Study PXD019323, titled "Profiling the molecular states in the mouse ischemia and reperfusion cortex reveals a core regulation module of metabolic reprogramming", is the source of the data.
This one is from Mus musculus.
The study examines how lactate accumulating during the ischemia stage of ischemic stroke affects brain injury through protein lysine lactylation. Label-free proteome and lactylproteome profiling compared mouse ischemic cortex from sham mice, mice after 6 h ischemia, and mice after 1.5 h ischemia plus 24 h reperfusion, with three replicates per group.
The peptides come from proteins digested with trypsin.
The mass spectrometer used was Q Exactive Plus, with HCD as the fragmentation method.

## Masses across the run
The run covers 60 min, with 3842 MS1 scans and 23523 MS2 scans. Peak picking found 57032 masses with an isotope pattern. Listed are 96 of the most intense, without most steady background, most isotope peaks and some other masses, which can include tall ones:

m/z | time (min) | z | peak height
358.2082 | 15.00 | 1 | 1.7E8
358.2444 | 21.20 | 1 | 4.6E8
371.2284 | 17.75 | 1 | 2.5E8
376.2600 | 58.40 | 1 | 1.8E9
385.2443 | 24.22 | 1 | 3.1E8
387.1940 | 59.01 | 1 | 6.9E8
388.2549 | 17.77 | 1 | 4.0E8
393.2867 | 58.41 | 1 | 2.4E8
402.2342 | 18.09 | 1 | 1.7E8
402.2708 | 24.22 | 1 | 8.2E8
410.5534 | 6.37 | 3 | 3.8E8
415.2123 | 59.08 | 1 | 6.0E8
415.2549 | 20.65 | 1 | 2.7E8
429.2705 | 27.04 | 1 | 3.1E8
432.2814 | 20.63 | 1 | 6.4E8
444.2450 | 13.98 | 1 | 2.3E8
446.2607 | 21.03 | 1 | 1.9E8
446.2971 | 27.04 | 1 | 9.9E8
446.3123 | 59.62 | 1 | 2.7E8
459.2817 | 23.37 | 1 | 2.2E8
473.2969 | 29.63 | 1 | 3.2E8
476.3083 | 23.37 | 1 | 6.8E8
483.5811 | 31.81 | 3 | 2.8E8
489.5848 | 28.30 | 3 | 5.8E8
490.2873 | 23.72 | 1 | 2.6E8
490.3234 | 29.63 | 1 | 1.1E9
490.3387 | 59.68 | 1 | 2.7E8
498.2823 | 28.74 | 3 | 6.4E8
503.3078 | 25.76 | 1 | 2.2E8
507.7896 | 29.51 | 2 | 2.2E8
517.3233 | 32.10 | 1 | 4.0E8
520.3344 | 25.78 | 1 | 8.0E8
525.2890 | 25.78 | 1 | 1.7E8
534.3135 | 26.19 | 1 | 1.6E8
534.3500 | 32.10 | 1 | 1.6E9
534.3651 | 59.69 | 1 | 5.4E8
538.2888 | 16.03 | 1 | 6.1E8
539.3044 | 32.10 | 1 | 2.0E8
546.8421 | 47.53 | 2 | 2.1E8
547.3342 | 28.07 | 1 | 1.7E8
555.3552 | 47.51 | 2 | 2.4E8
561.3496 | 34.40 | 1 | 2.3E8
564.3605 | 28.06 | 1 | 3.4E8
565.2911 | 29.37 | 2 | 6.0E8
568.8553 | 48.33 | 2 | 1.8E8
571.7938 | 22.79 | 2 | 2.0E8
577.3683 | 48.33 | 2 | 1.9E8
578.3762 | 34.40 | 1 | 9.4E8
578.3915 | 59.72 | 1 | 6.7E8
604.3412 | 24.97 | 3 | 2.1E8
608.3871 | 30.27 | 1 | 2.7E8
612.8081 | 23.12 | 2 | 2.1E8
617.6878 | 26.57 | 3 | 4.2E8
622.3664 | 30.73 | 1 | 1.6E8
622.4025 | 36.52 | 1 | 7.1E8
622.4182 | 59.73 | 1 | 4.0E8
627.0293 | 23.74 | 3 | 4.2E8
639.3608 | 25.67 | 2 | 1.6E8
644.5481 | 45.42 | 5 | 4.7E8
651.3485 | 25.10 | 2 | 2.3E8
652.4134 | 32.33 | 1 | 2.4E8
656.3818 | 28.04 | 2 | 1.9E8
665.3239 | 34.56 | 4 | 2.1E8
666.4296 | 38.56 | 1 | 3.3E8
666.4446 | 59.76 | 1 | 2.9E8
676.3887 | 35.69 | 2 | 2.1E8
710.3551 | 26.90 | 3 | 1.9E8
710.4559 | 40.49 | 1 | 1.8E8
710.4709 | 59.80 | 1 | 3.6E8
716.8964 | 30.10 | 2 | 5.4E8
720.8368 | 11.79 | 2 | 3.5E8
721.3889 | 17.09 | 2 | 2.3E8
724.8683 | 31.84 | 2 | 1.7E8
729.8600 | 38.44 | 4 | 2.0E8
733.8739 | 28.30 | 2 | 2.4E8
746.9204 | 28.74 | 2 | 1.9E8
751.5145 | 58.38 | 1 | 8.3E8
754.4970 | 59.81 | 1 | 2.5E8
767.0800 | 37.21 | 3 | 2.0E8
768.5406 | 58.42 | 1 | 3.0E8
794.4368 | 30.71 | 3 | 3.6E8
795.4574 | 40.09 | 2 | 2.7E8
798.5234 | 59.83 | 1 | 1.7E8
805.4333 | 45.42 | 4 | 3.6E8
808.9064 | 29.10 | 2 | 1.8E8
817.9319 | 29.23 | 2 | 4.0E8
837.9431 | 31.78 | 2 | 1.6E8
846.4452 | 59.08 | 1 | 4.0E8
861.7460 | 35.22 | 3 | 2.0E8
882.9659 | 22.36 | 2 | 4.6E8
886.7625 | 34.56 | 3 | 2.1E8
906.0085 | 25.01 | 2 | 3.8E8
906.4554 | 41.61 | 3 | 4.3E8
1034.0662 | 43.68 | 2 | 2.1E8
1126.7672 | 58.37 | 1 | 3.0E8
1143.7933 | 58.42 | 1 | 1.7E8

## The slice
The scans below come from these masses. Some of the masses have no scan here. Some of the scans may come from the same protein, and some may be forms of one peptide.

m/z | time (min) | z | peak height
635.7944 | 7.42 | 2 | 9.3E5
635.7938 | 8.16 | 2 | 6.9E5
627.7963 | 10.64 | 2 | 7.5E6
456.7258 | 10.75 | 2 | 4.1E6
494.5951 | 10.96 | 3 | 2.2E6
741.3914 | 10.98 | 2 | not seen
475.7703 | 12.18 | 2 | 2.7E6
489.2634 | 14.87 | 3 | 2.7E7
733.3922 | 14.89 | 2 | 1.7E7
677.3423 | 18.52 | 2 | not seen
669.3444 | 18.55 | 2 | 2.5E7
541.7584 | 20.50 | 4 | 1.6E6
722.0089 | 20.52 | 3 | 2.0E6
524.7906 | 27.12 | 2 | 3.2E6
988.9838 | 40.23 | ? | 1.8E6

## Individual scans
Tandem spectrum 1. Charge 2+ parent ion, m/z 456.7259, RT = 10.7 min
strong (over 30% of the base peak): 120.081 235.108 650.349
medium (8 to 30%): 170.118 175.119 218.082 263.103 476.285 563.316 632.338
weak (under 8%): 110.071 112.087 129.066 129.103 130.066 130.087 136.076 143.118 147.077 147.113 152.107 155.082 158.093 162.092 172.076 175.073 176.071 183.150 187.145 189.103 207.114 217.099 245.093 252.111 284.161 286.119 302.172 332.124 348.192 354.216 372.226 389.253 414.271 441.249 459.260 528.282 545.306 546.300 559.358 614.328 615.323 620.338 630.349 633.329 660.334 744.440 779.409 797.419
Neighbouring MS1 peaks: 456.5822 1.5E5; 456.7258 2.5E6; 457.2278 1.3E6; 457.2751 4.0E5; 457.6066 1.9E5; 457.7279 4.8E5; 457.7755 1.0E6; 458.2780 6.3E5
Match: DFSSSK(hib)R, probability 0.90
Protein: Syntaxin-binding protein 1 (Stxbp1, O08599)
Fragment ions: 112.087 (imm R-17) | 120.081 (imm F) | 147.077 (internal SS-28) | 158.093 (y1-17) | 175.073 (internal SS) | 175.119 (y1) | 235.108 (a2) | 245.093 (b2-18) | 263.103 (b2) | 284.161 (internal SK(hib)-18) | 302.172 (internal SK(hib)) | 332.124 (b3-18) | 372.226 (y2-17) | 389.253 (y2) | 459.260 (y3-17) | 476.285 (y3) | 545.306 (y4-18) | 563.316 (y4) | 632.338 (y5-18) | 650.349 (y5) | 779.409 (y6-18) | 797.419 (y6)

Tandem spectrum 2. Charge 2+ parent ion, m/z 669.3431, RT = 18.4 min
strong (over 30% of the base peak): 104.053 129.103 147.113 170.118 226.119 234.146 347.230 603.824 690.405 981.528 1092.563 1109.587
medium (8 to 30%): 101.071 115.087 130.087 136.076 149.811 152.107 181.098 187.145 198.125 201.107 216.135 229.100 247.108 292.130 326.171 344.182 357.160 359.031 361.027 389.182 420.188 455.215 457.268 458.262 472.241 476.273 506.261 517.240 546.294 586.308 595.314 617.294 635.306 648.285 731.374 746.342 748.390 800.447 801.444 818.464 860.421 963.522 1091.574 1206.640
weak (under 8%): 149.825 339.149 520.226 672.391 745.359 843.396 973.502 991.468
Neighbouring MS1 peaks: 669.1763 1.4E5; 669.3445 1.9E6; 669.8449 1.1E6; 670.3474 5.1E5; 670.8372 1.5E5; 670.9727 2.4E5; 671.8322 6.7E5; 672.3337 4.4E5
Match: MPQYQK(hib)ELSK, probability 0.90
Protein: Syntaxin-binding protein 1 (Stxbp1, O08599)
Fragment ions: 101.071 (imm Q) | 104.053 (imm M) | 129.103 (y1-18) | 130.087 (y1-17) | 136.076 (imm Y) | 147.113 (y1) | 198.125 (internal PQ-28) | 201.107 (a2) | 216.135 (y2-18) | 226.119 (internal PQ) | 229.100 (b2) | 234.146 (y2) | 292.130 (internal QY) | 326.171 (internal K(hib)E-18) | 339.149 (b3-18) | 344.182 (internal K(hib)E) | 347.230 (y3) | 357.160 (b3) | 389.182 (internal PQY) | 420.188 (internal QYQ) | 457.268 (internal K(hib)EL) | 458.262 (y4-18) | 472.241 (internal QK(hib)E) | 476.273 (y4) | 506.261 (internal YQK(hib)) | 517.240 (internal PQYQ) | 520.226 (b4) | 546.294 (y8-18^2) | 595.314 (y9-17^2) | 603.824 (y9^2) | 635.306 (internal YQK(hib)E) | 648.285 (b5) | 672.391 (y5-18) | 690.405 (y5) | 731.374 (internal PQYQK(hib)) | 800.447 (y6-18) | 801.444 (y6-17) | 818.464 (y6) | 860.421 (internal PQYQK(hib)E) | 963.522 (y7-18) | 981.528 (y7) | 1091.574 (y8-18) | 1092.563 (y8-17) | 1109.587 (y8) | 1206.640 (y9)

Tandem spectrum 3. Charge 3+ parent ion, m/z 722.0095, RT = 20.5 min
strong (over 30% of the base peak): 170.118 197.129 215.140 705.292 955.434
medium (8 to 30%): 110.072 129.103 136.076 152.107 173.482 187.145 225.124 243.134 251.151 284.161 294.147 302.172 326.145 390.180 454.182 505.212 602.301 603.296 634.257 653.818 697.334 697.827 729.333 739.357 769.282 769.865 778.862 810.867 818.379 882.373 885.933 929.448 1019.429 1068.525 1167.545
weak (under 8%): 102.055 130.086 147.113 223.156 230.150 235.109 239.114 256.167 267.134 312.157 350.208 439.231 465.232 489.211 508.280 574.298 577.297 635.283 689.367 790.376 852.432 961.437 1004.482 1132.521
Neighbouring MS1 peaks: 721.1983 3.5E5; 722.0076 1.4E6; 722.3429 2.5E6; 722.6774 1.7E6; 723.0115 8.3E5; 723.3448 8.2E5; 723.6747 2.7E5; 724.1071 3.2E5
Match: ELSK(hib)YSTHLHLAEDC(cam)M(ox)K, probability 0.90
Protein: Syntaxin-binding protein 1 (Stxbp1, O08599)
Fragment ions: 102.055 (a1) | 110.072 (imm H) | 129.103 (y1-18) | 130.086 (y1-17) | 136.076 (imm Y) | 147.113 (y1) | 215.140 (a2) | 225.124 (b2-18) | 230.150 (y2-64) | 243.134 (b2) | 294.147 (y2) | 302.172 (a3) | 312.157 (b3-18) | 326.145 (internal STH) | 390.180 (y3-64) | 439.231 (internal STHL) | 454.182 (y3) | 465.232 (internal SK(hib)Y) | 489.211 (internal YSTH) | 505.212 (y4-64) | 635.283 (y10^2) | 689.367 (b11-18^2) | 697.334 (y12-64^2) | 705.292 (y6-64) | 729.333 (y12^2) | 769.282 (y6) | 778.862 (y13-64^2) | 810.867 (y13^2) | 882.373 (y7) | 929.448 (y15-64^2) | 955.434 (y8-64) | 961.437 (y15^2) | 1019.429 (y8) | 1132.521 (y9)

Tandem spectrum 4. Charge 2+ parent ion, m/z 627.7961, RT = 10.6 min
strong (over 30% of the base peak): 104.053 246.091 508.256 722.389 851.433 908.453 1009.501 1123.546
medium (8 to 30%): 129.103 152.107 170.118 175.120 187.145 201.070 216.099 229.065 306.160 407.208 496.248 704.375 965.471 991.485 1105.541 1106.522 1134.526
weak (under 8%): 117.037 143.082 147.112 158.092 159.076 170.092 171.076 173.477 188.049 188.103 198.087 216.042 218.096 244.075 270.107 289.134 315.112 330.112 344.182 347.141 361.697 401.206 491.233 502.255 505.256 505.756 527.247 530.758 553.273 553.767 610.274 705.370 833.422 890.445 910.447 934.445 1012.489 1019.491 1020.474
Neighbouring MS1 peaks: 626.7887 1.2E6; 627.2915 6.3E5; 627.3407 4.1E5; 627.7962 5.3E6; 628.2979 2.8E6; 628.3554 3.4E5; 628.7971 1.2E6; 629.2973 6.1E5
Match: MNTGEK(hib)TTMR, probability 0.90
Protein: Syntaxin-binding protein 1 (Stxbp1, O08599)
Fragment ions: 104.053 (imm M) | 158.092 (y1-17) | 159.076 (internal TG) | 175.120 (y1) | 188.103 (internal NT-28) | 198.087 (internal NT-18) | 216.099 (internal NT) | 218.096 (a2) | 229.065 (b2-17) | 246.091 (b2) | 289.134 (y2-17) | 306.160 (y2) | 330.112 (b3-17) | 344.182 (internal EK(hib)) | 347.141 (b3) | 361.697 (y5^2) | 401.206 (internal GEK(hib)) | 407.208 (y3) | 491.233 (y4-17) | 496.248 (y8-18^2) | 502.255 (internal TGEK(hib)) | 505.256 (y8^2) | 505.756 (y8^2 iso1) | 508.256 (y4) | 553.273 (y9-18^2) | 553.767 (y9-17^2) | 704.375 (y5-18) | 722.389 (y5) | 833.422 (y6-18) | 851.433 (y6) | 890.445 (y7-18) | 908.453 (y7) | 991.485 (y8-18) | 1009.501 (y8) | 1105.541 (y9-18) | 1106.522 (y9-17) | 1123.546 (y9)

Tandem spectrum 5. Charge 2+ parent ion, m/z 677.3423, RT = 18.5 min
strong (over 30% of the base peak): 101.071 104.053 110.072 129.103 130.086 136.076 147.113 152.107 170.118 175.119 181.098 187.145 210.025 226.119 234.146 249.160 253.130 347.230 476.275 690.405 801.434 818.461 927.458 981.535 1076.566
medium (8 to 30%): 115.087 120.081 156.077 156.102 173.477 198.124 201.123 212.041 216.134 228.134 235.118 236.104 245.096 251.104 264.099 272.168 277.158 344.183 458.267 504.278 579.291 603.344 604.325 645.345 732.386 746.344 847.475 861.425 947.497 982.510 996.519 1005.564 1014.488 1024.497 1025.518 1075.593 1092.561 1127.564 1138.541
Relative to scan 2, this peptide measures about 16.00 Da heavier. Shared peaks include that scan's y1, y2, y3, y4, y5, y6 and y7. Shifted by that mass: scan 2's b2 to 245.096.
Match: M(ox)PQYQK(hib)ELSK, probability 0.90
Protein: Syntaxin-binding protein 1 (Stxbp1, O08599)
Fragment ions: 101.071 (imm Q) | 104.053 (imm M) | 129.103 (y1-18) | 130.086 (y1-17) | 136.076 (imm Y) | 147.113 (y1) | 181.098 (b2-64) | 216.134 (y2-18) | 234.146 (y2) | 245.096 (b2) | 347.230 (y3) | 458.267 (y4-18) | 476.275 (y4) | 645.345 (p-64^2) | 690.405 (y5) | 801.434 (y6-17) | 818.461 (y6) | 981.535 (y7) | 1092.561 (y8-17)

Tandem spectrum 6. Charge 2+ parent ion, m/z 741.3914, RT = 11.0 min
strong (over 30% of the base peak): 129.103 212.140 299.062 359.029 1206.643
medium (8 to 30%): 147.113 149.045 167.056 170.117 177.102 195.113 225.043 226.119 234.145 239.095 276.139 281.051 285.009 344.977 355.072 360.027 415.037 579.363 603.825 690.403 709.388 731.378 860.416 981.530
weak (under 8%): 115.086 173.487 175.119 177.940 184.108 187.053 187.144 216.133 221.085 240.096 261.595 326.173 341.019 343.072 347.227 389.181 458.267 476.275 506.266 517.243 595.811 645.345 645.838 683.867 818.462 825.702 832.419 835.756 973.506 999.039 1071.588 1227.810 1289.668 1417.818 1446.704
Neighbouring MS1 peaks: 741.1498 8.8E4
Compared with scan 5, the neutral mass is about 128.10 Da heavier. The peaks in common include scan 5's y1, y2, y3, y4, y5, y6 and y7.
Match: KM(ox)PQYQK(hib)ELSK, probability 0.90
Protein: Syntaxin-binding protein 1 (Stxbp1, O08599)
Fragment ions: 129.103 (y1-18) | 147.113 (y1) | 212.140 (b2-64) | 216.133 (y2-18) | 234.145 (y2) | 276.139 (b2) | 347.227 (y3) | 389.181 (internal PQY) | 458.267 (y4-18) | 476.275 (y4) | 517.243 (internal PQYQ) | 603.825 (y9^2) | 690.403 (y5) | 709.388 (p-64^2) | 731.378 (internal PQYQK(hib)) | 818.462 (y6) | 860.416 (internal PQYQK(hib)E) | 981.530 (y7) | 1206.643 (y9) | 1289.668 (y10-64)

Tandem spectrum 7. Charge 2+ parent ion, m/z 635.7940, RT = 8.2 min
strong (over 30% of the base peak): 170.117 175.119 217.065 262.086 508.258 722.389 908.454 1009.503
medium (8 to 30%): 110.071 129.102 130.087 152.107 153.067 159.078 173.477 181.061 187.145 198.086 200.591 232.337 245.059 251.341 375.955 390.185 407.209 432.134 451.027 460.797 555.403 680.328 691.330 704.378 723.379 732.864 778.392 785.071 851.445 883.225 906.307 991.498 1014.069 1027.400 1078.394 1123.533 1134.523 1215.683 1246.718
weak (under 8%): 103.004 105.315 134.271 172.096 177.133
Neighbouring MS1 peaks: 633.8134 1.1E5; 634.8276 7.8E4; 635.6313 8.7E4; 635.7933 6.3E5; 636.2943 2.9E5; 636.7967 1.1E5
Against scan 4, this peptide measures about 16.00 Da heavier. The peaks in common include that scan's y1, y3, y4, y5, y7 and y8. Moved by the same mass: that scan's b2 to 262.086.
Match: M(ox)NTGEK(hib)TTMR, probability 0.90
Protein: Syntaxin-binding protein 1 (Stxbp1, O08599)
Fragment ions: 159.078 (internal TG) | 175.119 (y1) | 198.086 (b2-64) | 245.059 (b2-17) | 262.086 (b2) | 390.185 (y3-17) | 407.209 (y3) | 508.258 (y4) | 704.378 (y5-18) | 722.389 (y5) | 908.454 (y7) | 991.498 (y8-18) | 1009.503 (y8)

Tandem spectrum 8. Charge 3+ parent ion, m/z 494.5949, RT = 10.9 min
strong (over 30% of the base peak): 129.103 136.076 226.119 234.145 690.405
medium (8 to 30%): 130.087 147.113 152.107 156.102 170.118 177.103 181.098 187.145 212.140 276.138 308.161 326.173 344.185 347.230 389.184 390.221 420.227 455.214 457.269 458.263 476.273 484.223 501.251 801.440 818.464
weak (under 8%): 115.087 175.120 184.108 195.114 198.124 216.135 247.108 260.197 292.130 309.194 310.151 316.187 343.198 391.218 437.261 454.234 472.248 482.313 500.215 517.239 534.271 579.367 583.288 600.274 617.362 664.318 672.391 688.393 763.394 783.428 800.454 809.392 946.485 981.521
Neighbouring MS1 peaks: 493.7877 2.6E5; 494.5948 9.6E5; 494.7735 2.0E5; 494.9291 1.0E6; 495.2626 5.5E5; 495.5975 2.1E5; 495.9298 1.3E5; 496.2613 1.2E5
Same neutral mass as scan 6, in a different charge state and at about the same time. Shared peaks include scan 6's b2, y1, y2, y3, y4, y5, y6 and y7.
Match: KM(ox)PQYQK(hib)ELSK, probability 0.90
Protein: Syntaxin-binding protein 1 (Stxbp1, O08599)
Fragment ions: 129.103 (y1-18) | 130.087 (y1-17) | 136.076 (imm Y) | 147.113 (y1) | 198.124 (internal PQ-28) | 212.140 (b2-64) | 216.135 (y2-18) | 226.119 (internal PQ) | 234.145 (y2) | 276.138 (b2) | 292.130 (internal QY) | 309.194 (b3-64) | 316.187 (internal K(hib)E-28) | 326.173 (internal K(hib)E-18) | 343.198 (internal QK(hib)) | 344.185 (internal K(hib)E) | 347.230 (y3) | 389.184 (internal PQY) | 457.269 (internal K(hib)EL) | 458.263 (y4-18) | 476.273 (y4) | 484.223 (b4-17) | 501.251 (b4) | 517.239 (internal PQYQ) | 664.318 (b5) | 672.391 (y5-18) | 690.405 (y5) | 800.454 (y6-18) | 801.440 (y6-17) | 818.464 (y6) | 981.521 (y7)

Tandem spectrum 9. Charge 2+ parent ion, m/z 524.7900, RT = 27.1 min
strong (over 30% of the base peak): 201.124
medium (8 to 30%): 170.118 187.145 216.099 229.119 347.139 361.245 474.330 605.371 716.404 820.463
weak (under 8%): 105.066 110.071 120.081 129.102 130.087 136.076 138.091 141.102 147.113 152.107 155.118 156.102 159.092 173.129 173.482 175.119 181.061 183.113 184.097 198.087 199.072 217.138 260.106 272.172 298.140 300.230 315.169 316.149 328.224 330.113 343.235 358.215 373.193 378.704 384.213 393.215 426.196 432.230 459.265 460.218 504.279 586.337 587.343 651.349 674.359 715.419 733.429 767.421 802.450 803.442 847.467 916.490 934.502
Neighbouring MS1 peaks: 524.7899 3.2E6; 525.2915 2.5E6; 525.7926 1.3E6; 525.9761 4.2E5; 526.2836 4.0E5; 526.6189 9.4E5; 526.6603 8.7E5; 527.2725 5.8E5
Match: DLSQMLK(hib)K, probability 0.90
Protein: Syntaxin-binding protein 1 (Stxbp1, O08599)
Fragment ions: 129.102 (y1-18) | 130.087 (y1-17) | 147.113 (y1) | 198.087 (internal SQ-18) | 201.124 (a2) | 216.099 (internal SQ) | 229.119 (b2) | 260.106 (internal QM) | 298.140 (b3-18) | 300.230 (internal LK(hib)-28) | 316.149 (b3) | 328.224 (internal LK(hib)) | 343.235 (y2-18) | 347.139 (internal SQM) | 361.245 (y2) | 373.193 (internal QML) | 426.196 (b4-18) | 459.265 (internal MLK(hib)) | 474.330 (y3) | 605.371 (y4) | 716.404 (y5-17) | 733.429 (y5) | 802.450 (y6-18) | 803.442 (y6-17) | 820.463 (y6)

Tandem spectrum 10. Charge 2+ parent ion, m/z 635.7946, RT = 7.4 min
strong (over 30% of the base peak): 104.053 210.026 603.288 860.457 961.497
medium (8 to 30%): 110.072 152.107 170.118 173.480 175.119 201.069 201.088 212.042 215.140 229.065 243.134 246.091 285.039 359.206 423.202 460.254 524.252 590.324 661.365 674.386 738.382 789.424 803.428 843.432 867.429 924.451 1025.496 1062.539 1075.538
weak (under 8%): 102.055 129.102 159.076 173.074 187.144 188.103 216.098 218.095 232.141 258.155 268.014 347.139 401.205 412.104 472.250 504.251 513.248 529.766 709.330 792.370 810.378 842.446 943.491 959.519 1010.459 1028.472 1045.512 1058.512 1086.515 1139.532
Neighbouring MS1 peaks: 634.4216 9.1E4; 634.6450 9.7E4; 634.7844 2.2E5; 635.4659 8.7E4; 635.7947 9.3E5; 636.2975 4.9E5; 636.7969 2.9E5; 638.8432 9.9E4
Against scan 4, this peptide measures about 16.00 Da heavier. The peaks in common include scan 4's b2, b3 and y1. Moved by the same mass: that scan's y3 to 423.202, y4 to 524.252, y5 to 738.382, y6 to 867.429, y7 to 924.451.
Match: MNTGEK(hib)TTM(ox)R, probability 0.90
Protein: Syntaxin-binding protein 1 (Stxbp1, O08599)
Fragment ions: 102.055 (imm E) | 104.053 (imm M) | 175.119 (y1) | 218.095 (a2) | 229.065 (b2-17) | 246.091 (b2) | 258.155 (y2-64) | 347.139 (b3) | 359.206 (y3-64) | 401.205 (internal GEK(hib)) | 423.202 (y3) | 460.254 (y4-64) | 504.251 (y8-18^2) | 513.248 (y8^2) | 524.252 (y4) | 674.386 (y5-64) | 738.382 (y5) | 803.428 (y6-64) | 867.429 (y6) | 924.451 (y7) | 961.497 (y8-64) | 1025.496 (y8) | 1075.538 (y9-64) | 1139.532 (y9)

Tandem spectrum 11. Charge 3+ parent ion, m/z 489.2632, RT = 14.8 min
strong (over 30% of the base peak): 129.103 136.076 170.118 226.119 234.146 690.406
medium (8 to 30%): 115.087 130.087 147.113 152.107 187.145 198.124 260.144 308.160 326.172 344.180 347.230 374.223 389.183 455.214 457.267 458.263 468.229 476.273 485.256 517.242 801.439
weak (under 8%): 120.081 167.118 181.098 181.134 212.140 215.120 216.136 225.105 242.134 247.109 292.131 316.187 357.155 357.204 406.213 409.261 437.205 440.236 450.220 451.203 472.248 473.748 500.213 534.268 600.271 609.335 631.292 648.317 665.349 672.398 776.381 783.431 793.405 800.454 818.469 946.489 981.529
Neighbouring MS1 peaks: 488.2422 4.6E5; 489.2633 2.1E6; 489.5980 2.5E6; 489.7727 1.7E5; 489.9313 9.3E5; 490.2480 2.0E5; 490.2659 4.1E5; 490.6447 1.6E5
Against scan 8, the neutral mass is about 16.00 Da lighter. Shared peaks include scan 8's y1, y2, y3, y4, y5, y6 and y7. Moved by the same mass: scan 8's b2 to 260.144, b4 to 485.256, b5 to 648.317.
Match: KMPQYQK(hib)ELSK, probability 0.90
Protein: Syntaxin-binding protein 1 (Stxbp1, O08599)
Fragment ions: 129.103 (y1-18) | 130.087 (y1-17) | 136.076 (imm Y) | 147.113 (y1) | 198.124 (internal PQ-28) | 216.136 (y2-18) | 226.119 (internal PQ) | 234.146 (y2) | 242.134 (b2-18) | 260.144 (b2) | 292.131 (internal QY) | 316.187 (internal K(hib)E-28) | 326.172 (internal K(hib)E-18) | 344.180 (internal K(hib)E) | 347.230 (y3) | 389.183 (internal PQY) | 457.267 (internal K(hib)EL) | 458.263 (y4-18) | 468.229 (b4-17) | 476.273 (y4) | 485.256 (b4) | 517.242 (internal PQYQ) | 631.292 (b5-17) | 648.317 (b5) | 672.398 (y5-18) | 690.406 (y5) | 776.381 (b6) | 800.454 (y6-18) | 801.439 (y6-17) | 818.469 (y6) | 981.529 (y7)

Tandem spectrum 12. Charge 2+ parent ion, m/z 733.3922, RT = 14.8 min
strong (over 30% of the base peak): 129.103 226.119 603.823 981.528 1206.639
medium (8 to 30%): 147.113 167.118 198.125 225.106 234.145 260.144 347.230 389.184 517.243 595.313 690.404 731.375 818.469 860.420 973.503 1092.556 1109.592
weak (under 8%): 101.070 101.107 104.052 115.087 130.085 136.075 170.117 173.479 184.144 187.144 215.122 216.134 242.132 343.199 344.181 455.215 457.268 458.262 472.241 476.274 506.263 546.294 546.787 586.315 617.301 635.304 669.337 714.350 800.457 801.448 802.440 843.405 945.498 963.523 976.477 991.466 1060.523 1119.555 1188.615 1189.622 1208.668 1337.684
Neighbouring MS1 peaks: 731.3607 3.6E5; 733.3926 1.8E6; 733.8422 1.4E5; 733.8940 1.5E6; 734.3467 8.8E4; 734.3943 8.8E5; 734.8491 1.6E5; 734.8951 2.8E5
The same neutral mass as scan 11, at another charge and at about the same time. Recurring here: scan 11's b2, y1, y2, y3, y4, y5, y6 and y7.
Match: KMPQYQK(hib)ELSK, probability 0.90
Protein: Syntaxin-binding protein 1 (Stxbp1, O08599)
Fragment ions: 101.070 (imm Q) | 101.107 (a1) | 104.052 (imm M) | 129.103 (y1-18) | 130.085 (y1-17) | 136.075 (imm Y) | 147.113 (y1) | 198.125 (internal PQ-28) | 216.134 (y2-18) | 226.119 (internal PQ) | 234.145 (y2) | 242.132 (b2-18) | 260.144 (b2) | 343.199 (internal QK(hib)) | 344.181 (internal K(hib)E) | 347.230 (y3) | 389.184 (internal PQY) | 457.268 (internal K(hib)EL) | 458.262 (y4-18) | 472.241 (internal QK(hib)E) | 476.274 (y4) | 506.263 (internal YQK(hib)) | 517.243 (internal PQYQ) | 546.294 (y8-18^2) | 546.787 (y8-17^2) | 595.313 (y9-17^2) | 603.823 (y9^2) | 635.304 (internal YQK(hib)E) | 669.337 (y10^2) | 690.404 (y5) | 731.375 (internal PQYQK(hib)) | 800.457 (y6-18) | 818.469 (y6) | 860.420 (internal PQYQK(hib)E) | 963.523 (y7-18) | 981.528 (y7) | 1092.556 (y8-17) | 1109.592 (y8) | 1119.555 (b8) | 1189.622 (y9-17) | 1206.639 (y9) | 1337.684 (y10)

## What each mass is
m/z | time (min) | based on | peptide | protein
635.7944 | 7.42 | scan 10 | MNTGEK(hib)TTM(ox)R | Stxbp1
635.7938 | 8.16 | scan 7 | M(ox)NTGEK(hib)TTMR | Stxbp1
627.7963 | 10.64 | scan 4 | MNTGEK(hib)TTMR | Stxbp1
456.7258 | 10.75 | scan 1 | DFSSSK(hib)R | Stxbp1
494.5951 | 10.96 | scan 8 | KM(ox)PQYQK(hib)ELSK | Stxbp1
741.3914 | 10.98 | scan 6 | KM(ox)PQYQK(hib)ELSK | Stxbp1
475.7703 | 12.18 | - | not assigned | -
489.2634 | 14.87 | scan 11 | KMPQYQK(hib)ELSK | Stxbp1
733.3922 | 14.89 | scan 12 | KMPQYQK(hib)ELSK | Stxbp1
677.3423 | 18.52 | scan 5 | M(ox)PQYQK(hib)ELSK | Stxbp1
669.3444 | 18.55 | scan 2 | MPQYQK(hib)ELSK | Stxbp1
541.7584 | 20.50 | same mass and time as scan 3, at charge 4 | ELSK(hib)YSTHLHLAEDC(cam)M(ox)K | Stxbp1
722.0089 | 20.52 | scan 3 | ELSK(hib)YSTHLHLAEDC(cam)M(ox)K | Stxbp1
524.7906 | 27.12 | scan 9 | DLSQMLK(hib)K | Stxbp1
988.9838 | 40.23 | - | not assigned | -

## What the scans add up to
- Scans 1, 2, 3, 4, 5, 6, 7, 8, 9, 10, 11 and 12: 6 peptides of Syntaxin-binding protein 1 (Stxbp1, O08599). These scans cover residues 309-356 of its 594 residues.